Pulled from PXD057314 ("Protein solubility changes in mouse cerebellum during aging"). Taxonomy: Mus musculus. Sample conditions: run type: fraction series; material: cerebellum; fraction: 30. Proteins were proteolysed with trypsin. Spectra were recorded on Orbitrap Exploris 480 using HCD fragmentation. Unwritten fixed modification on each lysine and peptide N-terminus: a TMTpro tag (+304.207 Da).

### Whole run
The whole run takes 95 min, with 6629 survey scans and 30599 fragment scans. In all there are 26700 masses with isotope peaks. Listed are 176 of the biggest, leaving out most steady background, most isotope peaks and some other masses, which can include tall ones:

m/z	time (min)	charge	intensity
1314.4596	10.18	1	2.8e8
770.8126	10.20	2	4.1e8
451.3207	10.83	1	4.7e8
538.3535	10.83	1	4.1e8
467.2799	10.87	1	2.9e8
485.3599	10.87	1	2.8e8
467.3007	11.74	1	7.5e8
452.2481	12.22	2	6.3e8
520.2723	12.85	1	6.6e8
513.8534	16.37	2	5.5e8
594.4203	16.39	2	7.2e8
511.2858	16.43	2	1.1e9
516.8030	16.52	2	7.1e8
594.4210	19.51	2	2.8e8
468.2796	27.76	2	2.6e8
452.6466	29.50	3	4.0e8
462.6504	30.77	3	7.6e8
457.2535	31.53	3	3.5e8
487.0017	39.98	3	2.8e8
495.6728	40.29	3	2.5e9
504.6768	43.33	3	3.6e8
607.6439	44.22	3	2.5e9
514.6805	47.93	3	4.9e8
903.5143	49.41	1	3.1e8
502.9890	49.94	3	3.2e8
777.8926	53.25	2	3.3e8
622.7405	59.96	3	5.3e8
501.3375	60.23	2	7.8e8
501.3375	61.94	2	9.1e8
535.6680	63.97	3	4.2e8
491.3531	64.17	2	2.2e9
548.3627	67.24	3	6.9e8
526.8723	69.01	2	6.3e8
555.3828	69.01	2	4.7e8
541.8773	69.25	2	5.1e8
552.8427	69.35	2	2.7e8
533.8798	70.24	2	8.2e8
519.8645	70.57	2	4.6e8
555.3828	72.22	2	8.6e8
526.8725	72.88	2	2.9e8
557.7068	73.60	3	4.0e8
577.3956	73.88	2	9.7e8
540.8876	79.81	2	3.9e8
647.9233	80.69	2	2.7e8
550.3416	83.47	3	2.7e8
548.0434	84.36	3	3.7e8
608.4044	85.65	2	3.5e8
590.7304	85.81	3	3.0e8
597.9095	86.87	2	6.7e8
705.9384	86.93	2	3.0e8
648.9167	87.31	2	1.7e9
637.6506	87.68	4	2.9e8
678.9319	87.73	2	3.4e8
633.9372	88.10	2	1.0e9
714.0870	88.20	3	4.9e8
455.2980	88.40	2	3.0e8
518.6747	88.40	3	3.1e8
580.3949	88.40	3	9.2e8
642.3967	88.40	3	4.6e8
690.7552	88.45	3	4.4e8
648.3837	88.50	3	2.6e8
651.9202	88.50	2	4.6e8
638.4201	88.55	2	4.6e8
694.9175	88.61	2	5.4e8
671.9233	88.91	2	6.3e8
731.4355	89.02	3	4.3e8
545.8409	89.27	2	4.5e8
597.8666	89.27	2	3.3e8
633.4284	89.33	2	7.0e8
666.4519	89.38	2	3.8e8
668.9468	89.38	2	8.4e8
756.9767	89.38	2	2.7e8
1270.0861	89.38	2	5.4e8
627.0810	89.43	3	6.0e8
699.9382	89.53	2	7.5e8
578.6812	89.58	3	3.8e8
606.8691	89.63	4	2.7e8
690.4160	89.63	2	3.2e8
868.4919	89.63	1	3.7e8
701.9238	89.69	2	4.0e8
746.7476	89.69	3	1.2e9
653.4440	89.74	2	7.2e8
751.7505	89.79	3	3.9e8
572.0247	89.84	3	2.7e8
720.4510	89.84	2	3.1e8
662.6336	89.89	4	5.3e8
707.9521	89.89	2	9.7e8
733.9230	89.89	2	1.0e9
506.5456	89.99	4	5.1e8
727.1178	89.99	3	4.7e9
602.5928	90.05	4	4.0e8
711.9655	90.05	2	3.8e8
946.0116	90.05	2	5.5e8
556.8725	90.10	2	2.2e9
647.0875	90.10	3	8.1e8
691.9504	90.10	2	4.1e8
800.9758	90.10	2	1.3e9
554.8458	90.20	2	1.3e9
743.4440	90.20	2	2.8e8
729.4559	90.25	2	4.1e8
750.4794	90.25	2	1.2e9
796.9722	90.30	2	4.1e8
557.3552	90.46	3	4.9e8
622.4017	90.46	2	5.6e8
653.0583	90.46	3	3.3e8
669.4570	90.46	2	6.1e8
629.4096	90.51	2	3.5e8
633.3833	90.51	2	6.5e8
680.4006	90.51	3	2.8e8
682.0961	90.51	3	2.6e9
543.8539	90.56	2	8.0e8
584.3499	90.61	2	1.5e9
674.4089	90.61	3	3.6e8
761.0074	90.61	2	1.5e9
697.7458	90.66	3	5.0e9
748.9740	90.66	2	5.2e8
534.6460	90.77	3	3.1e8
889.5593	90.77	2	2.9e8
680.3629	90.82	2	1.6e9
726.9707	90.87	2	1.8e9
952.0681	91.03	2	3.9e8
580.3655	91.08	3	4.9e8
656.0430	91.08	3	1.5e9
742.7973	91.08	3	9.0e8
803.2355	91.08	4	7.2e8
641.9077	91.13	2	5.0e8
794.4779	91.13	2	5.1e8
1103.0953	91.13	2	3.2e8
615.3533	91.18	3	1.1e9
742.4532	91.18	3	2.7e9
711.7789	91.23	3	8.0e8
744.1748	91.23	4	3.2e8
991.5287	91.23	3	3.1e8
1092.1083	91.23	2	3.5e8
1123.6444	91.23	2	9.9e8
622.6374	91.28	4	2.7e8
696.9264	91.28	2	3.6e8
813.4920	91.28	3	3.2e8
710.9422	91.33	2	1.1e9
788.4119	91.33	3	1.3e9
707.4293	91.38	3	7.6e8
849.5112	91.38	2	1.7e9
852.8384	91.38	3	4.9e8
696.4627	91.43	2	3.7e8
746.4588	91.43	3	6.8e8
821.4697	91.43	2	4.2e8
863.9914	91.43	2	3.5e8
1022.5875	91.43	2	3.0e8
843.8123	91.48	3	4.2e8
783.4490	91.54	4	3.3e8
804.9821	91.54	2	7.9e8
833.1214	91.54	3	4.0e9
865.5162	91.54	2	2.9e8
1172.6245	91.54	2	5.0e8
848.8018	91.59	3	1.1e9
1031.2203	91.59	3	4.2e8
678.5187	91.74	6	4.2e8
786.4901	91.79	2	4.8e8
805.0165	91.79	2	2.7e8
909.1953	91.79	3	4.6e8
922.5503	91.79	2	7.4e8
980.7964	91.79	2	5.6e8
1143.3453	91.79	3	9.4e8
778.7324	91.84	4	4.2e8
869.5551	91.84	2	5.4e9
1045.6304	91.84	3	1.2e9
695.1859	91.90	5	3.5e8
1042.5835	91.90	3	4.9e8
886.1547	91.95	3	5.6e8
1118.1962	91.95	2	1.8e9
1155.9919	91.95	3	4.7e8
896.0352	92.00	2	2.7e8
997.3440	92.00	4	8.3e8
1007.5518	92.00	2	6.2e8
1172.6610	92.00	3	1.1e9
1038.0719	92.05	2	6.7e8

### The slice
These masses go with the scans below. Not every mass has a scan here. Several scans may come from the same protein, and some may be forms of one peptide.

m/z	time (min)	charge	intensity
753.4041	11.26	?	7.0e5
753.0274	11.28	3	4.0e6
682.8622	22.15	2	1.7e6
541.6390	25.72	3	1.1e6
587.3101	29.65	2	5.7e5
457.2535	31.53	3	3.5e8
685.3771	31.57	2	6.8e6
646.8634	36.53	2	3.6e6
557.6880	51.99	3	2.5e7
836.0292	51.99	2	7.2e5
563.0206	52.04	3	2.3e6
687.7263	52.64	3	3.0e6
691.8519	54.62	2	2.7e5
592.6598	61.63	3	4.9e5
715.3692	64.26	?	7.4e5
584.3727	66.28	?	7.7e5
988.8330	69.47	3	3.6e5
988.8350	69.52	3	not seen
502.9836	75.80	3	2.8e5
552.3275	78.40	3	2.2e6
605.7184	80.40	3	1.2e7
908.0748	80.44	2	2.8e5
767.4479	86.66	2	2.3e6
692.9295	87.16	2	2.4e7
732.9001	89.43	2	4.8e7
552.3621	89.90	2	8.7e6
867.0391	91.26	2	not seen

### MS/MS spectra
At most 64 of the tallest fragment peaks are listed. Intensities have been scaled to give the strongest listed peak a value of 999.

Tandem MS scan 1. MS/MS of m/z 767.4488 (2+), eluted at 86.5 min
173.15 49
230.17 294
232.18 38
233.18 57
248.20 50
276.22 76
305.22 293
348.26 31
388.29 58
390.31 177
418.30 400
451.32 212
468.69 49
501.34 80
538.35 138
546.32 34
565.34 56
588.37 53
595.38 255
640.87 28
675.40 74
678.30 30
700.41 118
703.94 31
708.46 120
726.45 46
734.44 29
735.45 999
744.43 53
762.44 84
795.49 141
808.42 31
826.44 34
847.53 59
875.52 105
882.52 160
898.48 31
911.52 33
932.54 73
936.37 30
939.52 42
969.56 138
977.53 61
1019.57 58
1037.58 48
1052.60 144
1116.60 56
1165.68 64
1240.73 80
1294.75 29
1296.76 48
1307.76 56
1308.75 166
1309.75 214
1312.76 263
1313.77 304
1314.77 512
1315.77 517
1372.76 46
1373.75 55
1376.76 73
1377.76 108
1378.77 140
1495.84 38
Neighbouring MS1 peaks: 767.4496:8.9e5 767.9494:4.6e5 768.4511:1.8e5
Labelled peaks:
- y1, 451.32
- y2, 538.35
- y3, 595.38
- y4, 708.46
- y5, 795.49
- y6, 882.52
- y7, 969.56
- y8, 1116.60
- b1, 418.30
- b2, 565.34
- b5, 826.44
- b6, 939.52
- y8-CH4SO, 1052.60
- b2-CH4SO, 501.34
- b3-CH4SO, 588.37
- b4-CH4SO, 675.40
- b5-CH4SO, 762.44
- b5-H2O, 808.42
- b6-CH4SO, 875.52
- b7-CH4SO, 932.54
- b8-CH4SO, 1019.57
- a1, 390.31
- a6, 911.52
- parent-CH4SO^2, 735.45
- whole tag, 305.22
Likeliest peptide: LM[+15.9949]SSSLGSK - 99%
From: CLIP-associating protein 1 (Clasp1, Q80TV8)

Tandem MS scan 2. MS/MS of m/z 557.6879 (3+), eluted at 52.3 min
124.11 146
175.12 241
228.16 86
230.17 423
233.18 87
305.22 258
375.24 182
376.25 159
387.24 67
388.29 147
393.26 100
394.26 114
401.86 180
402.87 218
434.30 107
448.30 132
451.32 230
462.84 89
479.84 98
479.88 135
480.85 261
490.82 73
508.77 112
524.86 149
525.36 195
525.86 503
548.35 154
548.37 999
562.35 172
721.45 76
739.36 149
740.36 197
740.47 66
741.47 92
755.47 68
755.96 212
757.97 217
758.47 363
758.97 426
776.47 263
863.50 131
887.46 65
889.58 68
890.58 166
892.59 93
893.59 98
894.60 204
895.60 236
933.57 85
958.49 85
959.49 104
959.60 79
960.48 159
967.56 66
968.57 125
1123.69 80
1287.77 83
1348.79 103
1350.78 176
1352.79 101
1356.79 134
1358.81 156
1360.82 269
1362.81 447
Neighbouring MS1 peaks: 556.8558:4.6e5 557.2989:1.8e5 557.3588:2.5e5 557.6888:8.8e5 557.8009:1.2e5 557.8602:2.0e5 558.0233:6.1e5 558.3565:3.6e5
Labelled peaks:
- y1, 451.32
- y2, 548.37
- y4, 776.47
- y5, 863.50
- b1, 376.25
- b3^2, 448.30
- b5, 1123.69
- b5^2, 562.35
- whole tag, 305.22
Likeliest peptide: AKSPMPK - 98%
From: Neurofilament medium polypeptide (Nefm, P08553)

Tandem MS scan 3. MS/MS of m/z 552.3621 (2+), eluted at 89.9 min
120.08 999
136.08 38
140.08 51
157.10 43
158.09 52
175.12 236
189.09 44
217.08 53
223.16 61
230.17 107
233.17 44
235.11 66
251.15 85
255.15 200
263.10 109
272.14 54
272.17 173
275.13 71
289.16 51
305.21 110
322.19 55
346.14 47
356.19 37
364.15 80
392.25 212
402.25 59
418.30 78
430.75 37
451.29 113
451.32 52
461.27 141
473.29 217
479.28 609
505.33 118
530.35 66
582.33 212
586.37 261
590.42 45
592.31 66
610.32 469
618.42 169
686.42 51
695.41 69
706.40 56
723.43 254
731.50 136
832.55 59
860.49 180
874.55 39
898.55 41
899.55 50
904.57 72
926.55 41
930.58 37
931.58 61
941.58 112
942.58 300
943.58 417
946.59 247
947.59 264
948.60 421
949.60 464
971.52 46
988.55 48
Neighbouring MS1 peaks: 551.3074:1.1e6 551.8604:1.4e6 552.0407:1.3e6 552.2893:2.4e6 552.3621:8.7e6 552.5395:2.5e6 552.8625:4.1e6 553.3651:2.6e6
Labelled peaks:
- y1, 175.12
- y2, 272.17
- y6, 686.42
- b1, 418.30
- b2, 505.33
- b3, 618.42
- b4, 731.50
- b5, 832.55
- y1-NH3, 158.09
- y2-NH3, 255.15
- y3-NH3, 356.19
- a3, 590.42
- whole tag, 305.21
Likeliest peptide: LSILTPR - 90%
From: Protocadherin Fat 2 (Fat2, Q5F226)

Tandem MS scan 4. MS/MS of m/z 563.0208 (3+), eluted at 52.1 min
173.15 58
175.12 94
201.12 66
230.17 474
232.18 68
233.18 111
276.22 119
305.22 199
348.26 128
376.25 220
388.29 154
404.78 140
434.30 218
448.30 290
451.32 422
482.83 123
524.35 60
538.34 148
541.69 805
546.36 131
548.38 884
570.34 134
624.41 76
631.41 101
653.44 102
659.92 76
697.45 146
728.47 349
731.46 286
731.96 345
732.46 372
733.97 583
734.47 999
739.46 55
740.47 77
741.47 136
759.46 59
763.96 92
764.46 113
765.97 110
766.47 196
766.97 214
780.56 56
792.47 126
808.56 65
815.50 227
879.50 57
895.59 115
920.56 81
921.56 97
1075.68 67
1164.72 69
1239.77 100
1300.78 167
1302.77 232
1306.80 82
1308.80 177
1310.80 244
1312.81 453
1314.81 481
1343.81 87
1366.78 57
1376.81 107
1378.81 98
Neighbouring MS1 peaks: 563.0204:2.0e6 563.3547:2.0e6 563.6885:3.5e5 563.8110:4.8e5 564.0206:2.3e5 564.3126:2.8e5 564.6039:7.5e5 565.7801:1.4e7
Against scan 2, this peptide measures about 16.00 Da heavier. Shared peaks include scan 2's b1, b3^2, y1 and y2. Moved by the same mass, divided by the ion's charge: that scan's b5^2 to 570.34, y4 to 792.47, y5 to 879.50.
Labelled peaks:
- y1, 451.32
- y2, 548.38
- y4, 792.47
- y5, 879.50
- b1, 376.25
- b2, 808.56
- b2^2, 404.78
- b3, 895.59
- b3^2, 448.30
- b5^2, 570.34
- y3-CH4SO, 631.41
- y4-CH4SO, 728.47
- y5-CH4SO, 815.50
- b5-CH4SO, 1075.68
- a1, 348.26
- a2, 780.56
- parent-CH4SO^3, 541.69
- whole tag, 305.22
Likeliest peptide: AKSPM[+15.9949]PK - 98%
From: Neurofilament medium polypeptide (Nefm, P08553)

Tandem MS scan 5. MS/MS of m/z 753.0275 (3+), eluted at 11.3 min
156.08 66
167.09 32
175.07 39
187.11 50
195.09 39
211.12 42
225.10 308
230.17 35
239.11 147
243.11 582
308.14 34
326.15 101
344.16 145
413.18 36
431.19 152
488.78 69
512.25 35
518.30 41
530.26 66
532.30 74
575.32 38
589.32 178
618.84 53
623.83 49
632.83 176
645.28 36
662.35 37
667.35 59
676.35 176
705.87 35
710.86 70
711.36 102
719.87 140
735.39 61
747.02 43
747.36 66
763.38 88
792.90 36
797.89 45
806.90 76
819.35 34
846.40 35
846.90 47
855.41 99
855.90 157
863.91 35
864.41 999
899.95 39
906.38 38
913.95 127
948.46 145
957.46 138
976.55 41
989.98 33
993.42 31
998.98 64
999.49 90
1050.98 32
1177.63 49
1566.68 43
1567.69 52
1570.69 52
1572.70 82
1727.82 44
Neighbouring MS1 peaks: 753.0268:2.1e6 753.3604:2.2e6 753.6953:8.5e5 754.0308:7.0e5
Labelled peaks:
- y2, 243.11
- y3, 344.16
- y4, 431.19
- y5, 530.26
- y6, 645.28
- y8, 819.35
- y9, 906.38
- y10, 993.42
- b6, 976.55
- b6^2, 488.78
- b7^2, 532.30
- b8, 1177.63
- b8^2, 589.32
- b9^2, 632.83
- b10^2, 676.35
- b11^2, 719.87
- b12^2, 763.38
- b13^2, 806.90
- b14, 1727.82
- b14^2, 864.41
- b15^2, 913.95
- b16^2, 957.46
- y2-H2O, 225.10
- y3-H2O, 326.15
- y4-H2O, 413.18
- y5-H2O, 512.25
- b9-H2O^2, 623.83
- b10-H2O^2, 667.35
- b11-H2O^2, 710.86
- b13-H2O^2, 797.89
- b14-H2O^2, 855.41
- b14-NH3^2, 855.90
- b16-H2O^2, 948.46
- b17-H2O^2, 998.98
- parent-H2O^3, 747.02
- parent-NH3^3, 747.36
- int. SS, 175.07
- int. VS, 187.11
- int. TH-CO, 211.12
- int. TH, 239.11
- b11-H2O^2 M+1, 711.36
- b17-H2O^2 M+1, 999.49
Likeliest peptide: RAQTTNSNSSSSSDVSTHS - 99%
From: CLIP-associating protein 1 (Clasp1, Q80TV8)

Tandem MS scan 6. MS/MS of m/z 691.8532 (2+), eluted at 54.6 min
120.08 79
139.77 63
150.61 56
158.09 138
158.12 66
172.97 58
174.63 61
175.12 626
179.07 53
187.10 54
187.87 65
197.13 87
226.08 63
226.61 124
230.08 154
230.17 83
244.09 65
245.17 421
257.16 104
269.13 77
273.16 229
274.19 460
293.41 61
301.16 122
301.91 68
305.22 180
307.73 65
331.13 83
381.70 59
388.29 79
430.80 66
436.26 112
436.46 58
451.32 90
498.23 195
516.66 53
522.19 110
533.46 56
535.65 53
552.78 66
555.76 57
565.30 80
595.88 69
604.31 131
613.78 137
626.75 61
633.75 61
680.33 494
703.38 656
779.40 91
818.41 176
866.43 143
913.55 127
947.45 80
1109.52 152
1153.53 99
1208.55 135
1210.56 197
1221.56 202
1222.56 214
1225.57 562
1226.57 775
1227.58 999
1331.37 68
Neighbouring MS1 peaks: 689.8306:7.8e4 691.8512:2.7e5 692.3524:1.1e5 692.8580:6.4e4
Labelled peaks:
- y1, 175.12
- y2, 274.19
- y5, 604.31
- y6, 703.38
- y7, 818.41
- y8, 947.45
- b1, 436.26
- b2, 565.30
- b3, 680.33
- b4, 779.40
- b5, 866.43
- b7, 1109.52
- y1-NH3, 158.09
- y2-NH3, 257.16
- int. SNE, 331.13
- whole tag, 305.22
Likeliest peptide: MEDVSNEVR - 99%
From: Versican core protein (Vcan, E9PYH0)

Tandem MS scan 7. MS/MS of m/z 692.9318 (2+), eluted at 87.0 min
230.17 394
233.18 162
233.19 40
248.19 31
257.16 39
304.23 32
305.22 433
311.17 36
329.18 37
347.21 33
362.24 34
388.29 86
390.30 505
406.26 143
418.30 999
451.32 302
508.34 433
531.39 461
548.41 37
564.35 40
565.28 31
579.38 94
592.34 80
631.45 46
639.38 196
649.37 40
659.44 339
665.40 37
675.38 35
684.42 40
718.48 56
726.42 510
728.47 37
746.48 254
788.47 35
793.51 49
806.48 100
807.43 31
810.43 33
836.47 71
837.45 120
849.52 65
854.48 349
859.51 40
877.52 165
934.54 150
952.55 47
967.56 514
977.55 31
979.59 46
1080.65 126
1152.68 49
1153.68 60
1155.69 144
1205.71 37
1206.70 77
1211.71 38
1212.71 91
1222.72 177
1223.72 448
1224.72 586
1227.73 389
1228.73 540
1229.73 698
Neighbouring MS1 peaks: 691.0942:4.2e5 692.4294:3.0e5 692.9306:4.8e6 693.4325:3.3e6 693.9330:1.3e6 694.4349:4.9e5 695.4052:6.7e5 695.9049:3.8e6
Labelled peaks:
- y1, 451.32
- y2, 508.34
- y3, 639.38
- y4, 726.42
- y5, 854.48
- y6, 967.56
- b1, 418.30
- b2, 531.39
- b3, 659.44
- b4, 746.48
- b5, 877.52
- b6, 934.54
- y5-H2O, 836.47
- y5-NH3, 837.45
- b4-H2O, 728.47
- b5-H2O, 859.51
- a1, 390.30
- a3, 631.45
- a4, 718.48
- a5, 849.52
- parent-NH3^2, 684.42
- int. IQS-H2O, 311.17
- int. IQS, 329.18
- whole tag, 305.22
Likeliest peptide: IIQSMGK - 99%
From: Immunity-related GTPase family M protein 1 (Irgm1, Q60766)

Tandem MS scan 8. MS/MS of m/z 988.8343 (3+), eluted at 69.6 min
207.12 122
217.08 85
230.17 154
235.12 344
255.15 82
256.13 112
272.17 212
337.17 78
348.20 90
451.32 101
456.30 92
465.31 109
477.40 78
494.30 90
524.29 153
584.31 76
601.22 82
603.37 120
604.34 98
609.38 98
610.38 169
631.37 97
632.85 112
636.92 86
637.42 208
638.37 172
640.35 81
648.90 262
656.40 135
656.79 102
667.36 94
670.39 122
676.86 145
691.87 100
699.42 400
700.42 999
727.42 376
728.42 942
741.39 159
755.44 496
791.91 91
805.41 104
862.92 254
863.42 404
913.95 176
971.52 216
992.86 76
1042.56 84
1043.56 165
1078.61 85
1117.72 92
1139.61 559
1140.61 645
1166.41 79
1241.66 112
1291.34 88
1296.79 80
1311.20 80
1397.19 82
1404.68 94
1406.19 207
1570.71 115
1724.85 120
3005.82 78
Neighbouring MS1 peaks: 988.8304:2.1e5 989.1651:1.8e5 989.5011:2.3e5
Labelled peaks:
- y2, 272.17
- y4, 456.30
- y7, 755.44
- y9, 971.52
- y10, 1042.56
- y11, 1139.61
- b9^2, 604.34
- b10^2, 632.85
- b13^2, 805.41
- b14, 1724.85
- b14^2, 862.92
- y2-NH3, 255.15
- b11-H2O^2, 667.36
- int. PAS, 256.13
- b14^2 M+1, 863.42
- y11 M+1, 1140.61
Likeliest peptide: RASETLSGTGSEEDTPASEPTTALPR - 90%
From: Tau-tubulin kinase 1 (Ttbk1, Q6PCN3)

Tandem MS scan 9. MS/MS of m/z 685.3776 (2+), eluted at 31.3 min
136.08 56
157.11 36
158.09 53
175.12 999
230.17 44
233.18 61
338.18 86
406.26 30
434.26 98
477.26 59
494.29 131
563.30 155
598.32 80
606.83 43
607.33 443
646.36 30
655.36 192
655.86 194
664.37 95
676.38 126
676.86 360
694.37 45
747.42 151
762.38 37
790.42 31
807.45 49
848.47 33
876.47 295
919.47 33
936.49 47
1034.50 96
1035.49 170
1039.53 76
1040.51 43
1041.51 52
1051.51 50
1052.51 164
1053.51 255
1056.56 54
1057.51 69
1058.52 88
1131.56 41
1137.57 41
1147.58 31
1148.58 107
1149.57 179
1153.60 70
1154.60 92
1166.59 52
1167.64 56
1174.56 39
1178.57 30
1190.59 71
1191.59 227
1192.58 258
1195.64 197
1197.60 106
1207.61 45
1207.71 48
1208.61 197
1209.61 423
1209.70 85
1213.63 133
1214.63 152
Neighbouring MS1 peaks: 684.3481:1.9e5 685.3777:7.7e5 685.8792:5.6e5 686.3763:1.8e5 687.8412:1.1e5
Labelled peaks:
- y1, 175.12
- y3, 494.29
- y5, 694.37
- y6, 807.45
- y7, 936.49
- b1, 434.26
- b2, 563.30
- b3, 676.38
- b4, 747.42
- b5, 876.47
- b6, 1039.53
- b7, 1195.64
- b7^2, 598.32
- y1-H2O, 157.11
- y1-NH3, 158.09
- y3-NH3, 477.26
- y6-NH3, 790.42
- y7-NH3, 919.47
- a1, 406.26
- a5, 848.47
- a7, 1167.64
- parent-NH3^2, 676.86
- immonium Y, 136.08
Likeliest peptide: EEIAEYRR - 99%
From: Neurofilament medium polypeptide (Nefm, P08553)

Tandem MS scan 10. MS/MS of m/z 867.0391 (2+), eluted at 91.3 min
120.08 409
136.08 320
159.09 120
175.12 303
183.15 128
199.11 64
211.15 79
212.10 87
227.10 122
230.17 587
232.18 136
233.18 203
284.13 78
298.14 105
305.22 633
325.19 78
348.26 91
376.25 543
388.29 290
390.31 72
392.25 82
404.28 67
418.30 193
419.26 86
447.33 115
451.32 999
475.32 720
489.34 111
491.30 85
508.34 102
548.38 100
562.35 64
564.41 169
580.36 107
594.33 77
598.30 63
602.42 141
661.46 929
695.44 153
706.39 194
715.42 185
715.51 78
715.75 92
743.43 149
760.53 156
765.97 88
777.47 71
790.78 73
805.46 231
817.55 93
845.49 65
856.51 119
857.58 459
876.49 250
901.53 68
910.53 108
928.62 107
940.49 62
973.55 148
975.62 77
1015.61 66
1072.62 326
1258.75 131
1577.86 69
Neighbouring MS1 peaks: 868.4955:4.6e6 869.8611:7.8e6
Labelled peaks:
- y1, 451.32
- y2, 564.41
- y3, 661.46
- y4, 760.53
- y5, 817.55
- y7, 975.62
- y9, 1258.75
- b1, 376.25
- b2, 475.32
- b5, 845.49
- b7, 973.55
- b8, 1072.62
- a1, 348.26
- a2, 447.33
- int. AGVP, 325.19
- int. PWSAGV, 598.30
- immonium W, 159.09
- whole tag, 305.22
Likeliest peptide: AVPWSAGVPIK - 99%
From: Dimethyladenosine transferase 2, mitochondrial (Tfb2m, Q3TL26)

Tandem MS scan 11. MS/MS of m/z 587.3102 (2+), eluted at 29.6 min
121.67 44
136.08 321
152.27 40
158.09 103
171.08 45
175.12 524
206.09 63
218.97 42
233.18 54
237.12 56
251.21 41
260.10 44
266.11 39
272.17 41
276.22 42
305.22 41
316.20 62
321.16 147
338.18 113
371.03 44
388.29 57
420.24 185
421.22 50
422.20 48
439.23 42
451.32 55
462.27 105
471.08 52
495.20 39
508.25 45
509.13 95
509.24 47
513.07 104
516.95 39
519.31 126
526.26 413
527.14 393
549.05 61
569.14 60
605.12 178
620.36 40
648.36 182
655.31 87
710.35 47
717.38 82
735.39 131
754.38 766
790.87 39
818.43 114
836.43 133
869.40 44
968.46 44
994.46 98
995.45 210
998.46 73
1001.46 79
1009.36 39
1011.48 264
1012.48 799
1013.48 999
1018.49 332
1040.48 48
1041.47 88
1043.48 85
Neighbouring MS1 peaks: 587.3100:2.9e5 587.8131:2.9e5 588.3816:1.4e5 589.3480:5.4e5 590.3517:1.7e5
Labelled peaks:
- y1, 175.12
- y2, 338.18
- y3, 439.23
- y4, 526.26
- y5, 655.31
- y6, 754.38
- b1, 420.24
- b2, 519.31
- b3, 648.36
- b4, 735.39
- b5, 836.43
- y1-NH3, 158.09
- y2-NH3, 321.16
- y3-H2O, 421.22
- y3-NH3, 422.20
- y4-H2O, 508.25
- y4-NH3, 509.24
- b4-H2O, 717.38
- b5-H2O, 818.43
- a3, 620.36
- immonium Y, 136.08
- whole tag, 305.22
Likeliest peptide: DVESTYR - 99%
From: Dual specificity protein kinase CLK4 (Clk4, O35493)

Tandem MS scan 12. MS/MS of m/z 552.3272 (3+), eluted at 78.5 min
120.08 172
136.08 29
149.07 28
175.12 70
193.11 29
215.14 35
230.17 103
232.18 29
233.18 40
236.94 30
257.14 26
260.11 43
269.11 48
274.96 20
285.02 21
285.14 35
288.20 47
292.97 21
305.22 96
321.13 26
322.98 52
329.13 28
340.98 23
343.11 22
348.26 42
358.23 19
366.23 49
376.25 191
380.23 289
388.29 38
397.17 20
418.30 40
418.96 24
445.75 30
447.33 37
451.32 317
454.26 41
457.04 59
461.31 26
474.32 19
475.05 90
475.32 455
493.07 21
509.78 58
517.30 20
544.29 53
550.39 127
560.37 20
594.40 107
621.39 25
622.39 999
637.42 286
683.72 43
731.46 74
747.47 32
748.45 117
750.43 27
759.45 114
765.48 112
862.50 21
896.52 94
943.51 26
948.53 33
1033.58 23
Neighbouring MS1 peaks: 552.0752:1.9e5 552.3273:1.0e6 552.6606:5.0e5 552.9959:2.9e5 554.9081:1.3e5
Labelled peaks:
- y1, 451.32
- y2, 550.39
- y3, 637.42
- y4, 765.48
- y5, 896.52
- y6, 1033.58
- y6^2, 517.30
- b1, 376.25
- b2, 475.32
- b3, 622.39
- b4, 759.45
- b4^2, 380.23
- b5^2, 445.75
- b6^2, 509.78
- y4-H2O, 747.47
- y4-NH3, 748.45
- b7-H2O^2, 544.29
- a1, 348.26
- a2, 447.33
- a3, 594.40
- a4, 731.46
- int. FH-CO, 257.14
- int. MQ, 260.11
- int. HM, 269.11
- int. FH, 285.14
- int. HMQ, 397.17
- immonium F, 120.08
- whole tag, 305.22
Likeliest peptide: AVFHMQSVK - 99%
From: RING finger protein unkempt homolog (Unk, Q8BL48)

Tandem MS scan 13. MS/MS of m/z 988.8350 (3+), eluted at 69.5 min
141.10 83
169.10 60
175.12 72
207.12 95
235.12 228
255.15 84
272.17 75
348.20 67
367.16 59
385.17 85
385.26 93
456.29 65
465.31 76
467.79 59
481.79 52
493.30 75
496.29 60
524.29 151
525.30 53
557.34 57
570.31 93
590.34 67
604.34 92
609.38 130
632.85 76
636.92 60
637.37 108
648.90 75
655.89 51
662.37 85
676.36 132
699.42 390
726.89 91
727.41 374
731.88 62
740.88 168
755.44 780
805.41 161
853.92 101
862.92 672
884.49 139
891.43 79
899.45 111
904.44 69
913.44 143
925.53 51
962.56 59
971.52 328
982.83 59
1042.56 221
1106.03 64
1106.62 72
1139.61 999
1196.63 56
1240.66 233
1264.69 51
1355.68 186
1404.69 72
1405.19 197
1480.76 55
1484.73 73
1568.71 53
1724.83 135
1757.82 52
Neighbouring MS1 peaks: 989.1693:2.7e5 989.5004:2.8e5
Same precursor as scan 8 and at about the same time. Recurring here: that scan's b14, b14^2, y2, y4, y7, y9, y10 and y11.
Labelled peaks:
- y1, 175.12
- y2, 272.17
- y3, 385.26
- y4, 456.29
- y5, 557.34
- y7, 755.44
- y8, 884.49
- y9, 971.52
- y10, 1042.56
- y11, 1139.61
- y11^2, 570.31
- y12, 1240.66
- y13, 1355.68
- y14, 1484.73
- y17, 1757.82
- b6, 962.56
- b6^2, 481.79
- b7^2, 525.30
- b8, 1106.62
- b9^2, 604.34
- b10, 1264.69
- b10^2, 632.85
- b11^2, 676.36
- b12, 1480.76
- b12^2, 740.88
- b13^2, 805.41
- b14, 1724.83
- b14^2, 862.92
- b15^2, 913.44
- y2-NH3, 255.15
- b12-H2O^2, 731.88
- b14-H2O^2, 853.92
- b15-H2O^2, 904.44
- parent-H2O^3, 982.83
- int. PA-CO, 141.10
- int. PA, 169.10
- int. DTPA, 385.17
Likeliest peptide: RASETLSGTGSEEDTPASEPTTALPR - 99%
From: Tau-tubulin kinase 1 (Ttbk1, Q6PCN3)

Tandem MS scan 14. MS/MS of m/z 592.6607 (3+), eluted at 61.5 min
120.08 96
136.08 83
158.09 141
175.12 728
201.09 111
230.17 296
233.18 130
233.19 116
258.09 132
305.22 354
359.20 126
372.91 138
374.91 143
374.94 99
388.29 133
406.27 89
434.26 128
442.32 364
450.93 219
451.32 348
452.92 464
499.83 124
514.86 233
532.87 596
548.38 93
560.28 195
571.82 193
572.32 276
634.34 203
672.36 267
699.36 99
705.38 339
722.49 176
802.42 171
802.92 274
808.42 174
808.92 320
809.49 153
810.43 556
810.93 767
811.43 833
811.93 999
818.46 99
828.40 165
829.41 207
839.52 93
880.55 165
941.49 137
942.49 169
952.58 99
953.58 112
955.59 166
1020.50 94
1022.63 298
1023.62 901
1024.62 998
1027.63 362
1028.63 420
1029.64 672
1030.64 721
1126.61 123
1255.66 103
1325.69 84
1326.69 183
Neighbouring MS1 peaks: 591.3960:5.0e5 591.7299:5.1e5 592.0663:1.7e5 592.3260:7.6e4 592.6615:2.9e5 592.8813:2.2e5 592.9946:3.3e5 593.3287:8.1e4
Labelled peaks:
- y1, 175.12
- y5, 560.28
- y10^2, 571.82
- b1, 434.26
- b3, 634.34
- b4, 705.38
- b5, 818.46
- y1-NH3, 158.09
- y6-NH3, 699.36
- y7-NH3, 828.40
- y8-NH3, 941.49
- y12-NH3, 1325.69
- a1, 406.27
- whole tag, 305.22
Likeliest peptide: EAEALIERGQAER - 90%
From: Vacuolar protein sorting-associated protein 52 homolog (Vps52, Q8C754)

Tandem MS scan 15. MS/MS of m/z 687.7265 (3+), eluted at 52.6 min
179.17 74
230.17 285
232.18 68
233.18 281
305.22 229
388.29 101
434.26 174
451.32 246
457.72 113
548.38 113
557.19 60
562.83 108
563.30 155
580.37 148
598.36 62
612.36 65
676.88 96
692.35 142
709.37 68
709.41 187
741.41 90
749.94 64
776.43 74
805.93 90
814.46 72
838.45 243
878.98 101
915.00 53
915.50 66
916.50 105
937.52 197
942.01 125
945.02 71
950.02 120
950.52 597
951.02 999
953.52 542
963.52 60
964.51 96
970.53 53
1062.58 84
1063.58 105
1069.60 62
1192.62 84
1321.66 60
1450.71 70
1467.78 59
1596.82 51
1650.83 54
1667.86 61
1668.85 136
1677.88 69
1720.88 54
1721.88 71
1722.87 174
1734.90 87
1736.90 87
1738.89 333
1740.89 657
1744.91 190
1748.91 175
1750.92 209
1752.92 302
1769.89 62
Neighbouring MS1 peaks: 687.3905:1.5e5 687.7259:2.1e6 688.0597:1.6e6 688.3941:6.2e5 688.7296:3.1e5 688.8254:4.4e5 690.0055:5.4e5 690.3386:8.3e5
Labelled peaks:
- y1, 451.32
- y2, 580.37
- y3, 709.41
- y4, 838.45
- y5, 937.52
- y7^2, 749.94
- y8^2, 814.46
- b1, 434.26
- b2, 563.30
- b3, 692.35
- b4^2, 562.83
- b5^2, 612.36
- b6^2, 676.88
- b7^2, 741.41
- b8^2, 805.93
- whole tag, 305.22
Likeliest peptide: EEEKVEEEK - 99%
From: Neurofilament medium polypeptide (Nefm, P08553)

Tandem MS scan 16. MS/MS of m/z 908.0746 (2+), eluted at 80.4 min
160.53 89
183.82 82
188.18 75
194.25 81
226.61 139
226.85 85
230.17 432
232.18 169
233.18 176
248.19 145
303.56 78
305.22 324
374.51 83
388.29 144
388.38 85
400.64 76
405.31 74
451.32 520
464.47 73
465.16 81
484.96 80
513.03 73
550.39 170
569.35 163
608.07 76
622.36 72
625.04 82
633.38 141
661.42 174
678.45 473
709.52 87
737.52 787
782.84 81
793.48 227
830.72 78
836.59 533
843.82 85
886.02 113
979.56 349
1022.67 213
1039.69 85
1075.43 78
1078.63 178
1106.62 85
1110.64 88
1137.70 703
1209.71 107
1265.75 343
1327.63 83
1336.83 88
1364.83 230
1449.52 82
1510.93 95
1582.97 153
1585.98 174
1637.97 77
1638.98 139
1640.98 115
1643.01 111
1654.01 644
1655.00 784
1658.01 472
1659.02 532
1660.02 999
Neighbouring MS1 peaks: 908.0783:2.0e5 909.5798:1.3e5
Labelled peaks:
- y1, 451.32
- y2, 550.39
- y3, 678.45
- y4, 793.48
- y5, 979.56
- y6, 1078.63
- b1, 737.52
- b2, 836.59
- b3, 1022.67
- b4, 1137.70
- b4^2, 569.35
- b5, 1265.75
- b5^2, 633.38
- b6, 1364.83
- y3-NH3, 661.42
- a1, 709.52
- a6, 1336.83
- whole tag, 305.22
Likeliest peptide: KVWDQVK - 99%
From: SWI/SNF-related matrix-associated actin-dependent regulator of chromatin subfamily E member 1 (Smarce1, O54941)

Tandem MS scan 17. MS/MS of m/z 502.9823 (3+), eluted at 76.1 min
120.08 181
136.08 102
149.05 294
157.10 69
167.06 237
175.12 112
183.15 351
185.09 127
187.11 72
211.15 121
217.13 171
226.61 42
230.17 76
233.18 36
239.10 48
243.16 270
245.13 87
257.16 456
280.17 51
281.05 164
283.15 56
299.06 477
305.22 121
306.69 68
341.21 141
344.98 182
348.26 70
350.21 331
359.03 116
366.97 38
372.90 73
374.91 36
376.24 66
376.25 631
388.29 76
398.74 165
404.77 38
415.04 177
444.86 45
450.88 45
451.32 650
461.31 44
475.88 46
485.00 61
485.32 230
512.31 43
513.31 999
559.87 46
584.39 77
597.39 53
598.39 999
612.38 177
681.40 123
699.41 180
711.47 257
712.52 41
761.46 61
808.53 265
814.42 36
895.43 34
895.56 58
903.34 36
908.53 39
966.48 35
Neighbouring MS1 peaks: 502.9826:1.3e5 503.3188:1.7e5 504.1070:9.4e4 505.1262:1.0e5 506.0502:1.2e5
Labelled peaks:
- y1, 451.32
- y2, 598.39
- y3, 711.47
- y4, 808.53
- y4^2, 404.77
- y5, 895.56
- b1, 376.25
- b2, 513.31
- b2^2, 257.16
- b3, 612.38
- b3^2, 306.69
- b4, 699.41
- b4^2, 350.21
- b5^2, 398.74
- b4-H2O, 681.40
- b4-H2O^2, 341.21
- a1, 348.26
- a2, 485.32
- a3, 584.39
- int. SP-CO, 157.10
- int. PL-CO, 183.15
- int. SP, 185.09
- int. VS, 187.11
- int. PL, 211.15
- immonium F, 120.08
- whole tag, 305.22
Likeliest peptide: AHVSPLFK - 99%
From: PAX-interacting protein 1 (Paxip1, Q6NZQ4)

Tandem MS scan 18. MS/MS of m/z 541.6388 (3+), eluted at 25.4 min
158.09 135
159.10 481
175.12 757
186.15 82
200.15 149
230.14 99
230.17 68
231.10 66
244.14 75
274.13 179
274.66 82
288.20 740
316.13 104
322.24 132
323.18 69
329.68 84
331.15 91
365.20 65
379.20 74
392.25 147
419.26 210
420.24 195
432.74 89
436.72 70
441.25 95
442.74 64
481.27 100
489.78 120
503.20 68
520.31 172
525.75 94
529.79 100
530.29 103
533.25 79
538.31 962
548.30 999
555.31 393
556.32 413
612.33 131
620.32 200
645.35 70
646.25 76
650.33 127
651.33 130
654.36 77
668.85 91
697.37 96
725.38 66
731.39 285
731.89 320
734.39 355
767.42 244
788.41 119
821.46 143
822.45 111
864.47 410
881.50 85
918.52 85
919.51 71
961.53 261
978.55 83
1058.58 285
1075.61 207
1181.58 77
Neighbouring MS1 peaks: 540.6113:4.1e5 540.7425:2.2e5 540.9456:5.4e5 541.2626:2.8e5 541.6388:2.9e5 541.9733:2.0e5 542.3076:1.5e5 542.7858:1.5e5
Labelled peaks:
- y1, 175.12
- y2, 288.20
- y7, 881.50
- y7^2, 441.25
- y8, 978.55
- y8^2, 489.78
- y9, 1075.61
- y9^2, 538.31
- b1, 419.26
- b2, 548.30
- b3, 645.35
- y1-NH3, 158.09
- y6-NH3, 767.42
- y7-NH3, 864.47
- y7-NH3^2, 432.74
- y8-NH3, 961.53
- y8-NH3^2, 481.27
- y9-NH3, 1058.58
- y9-NH3^2, 529.79
- b2-H2O, 530.29
- b4-NH3, 725.38
- a2, 520.31
Likeliest peptide: NEPPPPRNELR - 99%
From: SAFB-like transcription modulator (Sltm, Q8CH25)

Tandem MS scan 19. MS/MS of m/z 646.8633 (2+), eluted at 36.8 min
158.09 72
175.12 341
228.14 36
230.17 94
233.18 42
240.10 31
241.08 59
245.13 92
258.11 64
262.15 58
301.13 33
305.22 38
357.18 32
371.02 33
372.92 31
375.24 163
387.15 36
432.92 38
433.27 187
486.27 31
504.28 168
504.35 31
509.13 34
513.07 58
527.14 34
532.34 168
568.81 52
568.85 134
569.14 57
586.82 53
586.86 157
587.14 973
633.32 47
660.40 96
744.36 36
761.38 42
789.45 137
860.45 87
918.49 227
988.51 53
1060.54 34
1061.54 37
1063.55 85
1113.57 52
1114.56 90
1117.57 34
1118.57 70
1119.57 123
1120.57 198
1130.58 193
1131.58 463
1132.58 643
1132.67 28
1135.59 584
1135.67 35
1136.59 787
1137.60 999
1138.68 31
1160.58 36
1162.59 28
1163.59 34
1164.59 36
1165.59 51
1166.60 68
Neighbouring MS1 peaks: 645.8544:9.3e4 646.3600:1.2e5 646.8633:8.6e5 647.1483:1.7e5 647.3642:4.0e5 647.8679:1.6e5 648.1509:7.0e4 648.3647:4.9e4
Labelled peaks:
- y1, 175.12
- y2, 262.15
- y3, 375.24
- y4, 504.28
- y5, 633.32
- y6, 761.38
- y7, 860.45
- b1, 433.27
- b2, 532.34
- b3, 660.40
- b4, 789.45
- b5, 918.49
- y1-NH3, 158.09
- y2-NH3, 245.13
- y4-H2O, 486.27
- y6-NH3, 744.36
- a2, 504.35
- int. VQE, 357.18
- int. QEE, 387.15
- whole tag, 305.22
Likeliest peptide: QVQEEISR - 99%
From: Nucleoporin p58/p45 (Nup58, Q8R332)

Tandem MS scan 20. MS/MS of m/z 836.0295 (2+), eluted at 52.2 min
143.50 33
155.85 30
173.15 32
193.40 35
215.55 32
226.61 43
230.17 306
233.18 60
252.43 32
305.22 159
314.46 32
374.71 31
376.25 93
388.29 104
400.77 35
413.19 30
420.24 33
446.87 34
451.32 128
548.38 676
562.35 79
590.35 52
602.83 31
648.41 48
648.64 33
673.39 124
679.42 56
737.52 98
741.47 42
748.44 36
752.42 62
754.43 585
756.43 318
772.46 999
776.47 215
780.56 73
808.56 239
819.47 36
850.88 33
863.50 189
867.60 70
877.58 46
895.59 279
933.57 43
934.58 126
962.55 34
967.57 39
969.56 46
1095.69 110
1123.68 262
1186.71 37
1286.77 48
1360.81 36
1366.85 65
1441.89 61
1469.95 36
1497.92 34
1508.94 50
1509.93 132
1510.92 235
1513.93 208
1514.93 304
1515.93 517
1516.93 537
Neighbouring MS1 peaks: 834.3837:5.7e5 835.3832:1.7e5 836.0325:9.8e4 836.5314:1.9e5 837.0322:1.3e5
Same neutral mass as scan 2, in a different charge state and at about the same time. Shared peaks include that scan's b1, b5, b5^2, y1, y2, y4 and y5.
Labelled peaks:
- y1, 451.32
- y2, 548.38
- y3, 679.42
- y4, 776.47
- y5, 863.50
- y6^2, 648.41
- b1, 376.25
- b2, 808.56
- b3, 895.59
- b5, 1123.68
- b5^2, 562.35
- b3-H2O, 877.58
- a2, 780.56
- a3, 867.60
- a5, 1095.69
- int. KSPM, 748.44
- whole tag, 305.22
Likeliest peptide: AKSPMPK - 99%
From: Neurofilament medium polypeptide (Nefm, P08553)

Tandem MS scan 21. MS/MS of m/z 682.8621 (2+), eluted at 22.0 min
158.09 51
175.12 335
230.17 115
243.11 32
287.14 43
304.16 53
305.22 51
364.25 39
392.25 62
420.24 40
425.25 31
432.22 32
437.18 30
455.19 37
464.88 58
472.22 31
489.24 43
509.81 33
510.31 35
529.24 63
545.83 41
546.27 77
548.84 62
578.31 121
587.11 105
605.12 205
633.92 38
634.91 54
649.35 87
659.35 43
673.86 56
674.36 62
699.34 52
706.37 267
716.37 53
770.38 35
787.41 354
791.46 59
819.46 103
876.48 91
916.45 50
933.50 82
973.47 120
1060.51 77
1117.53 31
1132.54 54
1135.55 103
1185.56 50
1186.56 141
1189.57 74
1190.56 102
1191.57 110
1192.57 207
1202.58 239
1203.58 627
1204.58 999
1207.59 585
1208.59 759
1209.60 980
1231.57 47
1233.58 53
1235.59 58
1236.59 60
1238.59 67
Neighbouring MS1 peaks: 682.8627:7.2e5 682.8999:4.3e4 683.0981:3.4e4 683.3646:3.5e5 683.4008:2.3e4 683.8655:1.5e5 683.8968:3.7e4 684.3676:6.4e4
Labelled peaks:
- y1, 175.12
- y2, 304.16
- y3, 432.22
- y4, 489.24
- y5, 546.27
- y6, 659.35
- y7, 716.37
- y8, 787.41
- y9, 916.45
- y10, 973.47
- b1, 392.25
- b3, 578.31
- b4, 649.35
- b5, 706.37
- b6, 819.46
- b7, 876.48
- b8, 933.50
- y1-NH3, 158.09
- y2-NH3, 287.14
- y4-NH3, 472.22
- y5-NH3, 529.24
- y7-NH3, 699.34
- y8-NH3, 770.38
- a1, 364.25
- a6, 791.46
- parent-H2O^2, 673.86
- int. GGQ, 243.11
- whole tag, 305.22
- parent-H2O^2 M+1, 674.36
Likeliest peptide: SGEAGLGGQER - 99%
From: Zinc finger protein 219 (Znf219, Q6IQX8)

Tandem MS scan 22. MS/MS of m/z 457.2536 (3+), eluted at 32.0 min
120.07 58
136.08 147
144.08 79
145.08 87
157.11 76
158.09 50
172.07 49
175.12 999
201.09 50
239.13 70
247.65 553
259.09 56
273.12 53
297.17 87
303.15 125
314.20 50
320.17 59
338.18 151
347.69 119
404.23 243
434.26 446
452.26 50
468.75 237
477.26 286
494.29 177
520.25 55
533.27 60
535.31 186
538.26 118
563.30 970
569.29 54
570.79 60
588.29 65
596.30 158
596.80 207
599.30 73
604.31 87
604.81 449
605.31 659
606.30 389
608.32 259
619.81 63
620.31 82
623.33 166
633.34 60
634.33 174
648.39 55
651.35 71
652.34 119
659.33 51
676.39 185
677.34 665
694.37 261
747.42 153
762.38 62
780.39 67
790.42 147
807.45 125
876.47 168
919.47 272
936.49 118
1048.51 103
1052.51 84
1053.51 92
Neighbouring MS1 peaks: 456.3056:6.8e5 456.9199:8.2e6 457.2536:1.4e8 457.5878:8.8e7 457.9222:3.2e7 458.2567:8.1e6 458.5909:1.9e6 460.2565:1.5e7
The same neutral mass as scan 9, at another charge. The peaks in common include that scan's b3, b4, b5, y1, y3, y5, y6 and y7.
Labelled peaks:
- y1, 175.12
- y3, 494.29
- y3^2, 247.65
- y4, 623.33
- y5, 694.37
- y5^2, 347.69
- y6, 807.45
- y6^2, 404.23
- y7, 936.49
- y7^2, 468.75
- b1, 434.26
- b2, 563.30
- b3, 676.39
- b4, 747.42
- b5, 876.47
- y1-H2O, 157.11
- y1-NH3, 158.09
- y2-NH3, 314.20
- y3-NH3, 477.26
- y3-NH3^2, 239.13
- y4-NH3, 606.30
- y5-NH3, 677.34
- y6-NH3, 790.42
- y7-NH3, 919.47
- a2, 535.31
- a3, 648.39
- int. AE, 201.09
- int. YR, 320.17
- int. AEYR, 520.25
- immonium Y, 136.08
Likeliest peptide: EEIAEYRR - 99%
From: Neurofilament medium polypeptide (Nefm, P08553)

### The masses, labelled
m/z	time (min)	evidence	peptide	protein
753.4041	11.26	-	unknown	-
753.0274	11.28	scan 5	RAQTTNSNSSSSSDVSTHS	Clasp1
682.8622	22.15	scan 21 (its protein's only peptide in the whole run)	SGEAGLGGQER	Znf219 (rests on one peptide)
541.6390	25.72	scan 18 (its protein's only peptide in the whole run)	NEPPPPRNELR	Sltm (rests on one peptide)
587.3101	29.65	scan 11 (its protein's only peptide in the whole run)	DVESTYR	Clk4 (rests on one peptide)
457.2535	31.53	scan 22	EEIAEYRR	Nefm
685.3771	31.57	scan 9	EEIAEYRR	Nefm
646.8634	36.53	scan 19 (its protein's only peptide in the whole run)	QVQEEISR	Nup58 (rests on one peptide)
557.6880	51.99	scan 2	AKSPMPK	Nefm
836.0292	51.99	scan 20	AKSPMPK	Nefm
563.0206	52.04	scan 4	AKSPM[+15.9949]PK	Nefm
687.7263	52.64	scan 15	EEEKVEEEK	Nefm
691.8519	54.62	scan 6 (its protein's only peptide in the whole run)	MEDVSNEVR	Vcan (rests on one peptide)
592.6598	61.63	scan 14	EAEALIERGQAER	Vps52
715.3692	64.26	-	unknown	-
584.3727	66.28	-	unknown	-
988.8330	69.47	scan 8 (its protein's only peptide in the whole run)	RASETLSGTGSEEDTPASEPTTALPR	Ttbk1 (rests on one peptide)
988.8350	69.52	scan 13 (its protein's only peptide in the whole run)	RASETLSGTGSEEDTPASEPTTALPR	Ttbk1 (rests on one peptide)
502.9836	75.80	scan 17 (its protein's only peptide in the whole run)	AHVSPLFK	Paxip1 (rests on one peptide)
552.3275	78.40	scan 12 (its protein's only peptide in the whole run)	AVFHMQSVK	Unk (rests on one peptide)
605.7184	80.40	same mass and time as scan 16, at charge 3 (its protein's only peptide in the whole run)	KVWDQVK	Smarce1 (rests on one peptide)
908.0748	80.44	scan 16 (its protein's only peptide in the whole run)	KVWDQVK	Smarce1 (rests on one peptide)
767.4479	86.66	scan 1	LM[+15.9949]SSSLGSK	Clasp1
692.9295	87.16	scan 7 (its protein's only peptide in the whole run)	IIQSMGK	Irgm1 (rests on one peptide)
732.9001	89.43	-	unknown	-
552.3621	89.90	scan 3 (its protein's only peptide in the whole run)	LSILTPR	Fat2 (rests on one peptide)
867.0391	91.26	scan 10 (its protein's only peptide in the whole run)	AVPWSAGVPIK	Tfb2m (rests on one peptide)

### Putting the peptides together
- Scans 1 and 5: 2 peptides of CLIP-associating protein 1 (Clasp1, Q80TV8). These scans cover residues 278-286 and 1517-1535 of its 1535 residues.
- Scans 2, 4, 9, 15, 20 and 22: 3 peptides of Neurofilament medium polypeptide (Nefm, P08553). These scans cover residues 313-320, 603-609 and 630-638 of its 848 residues.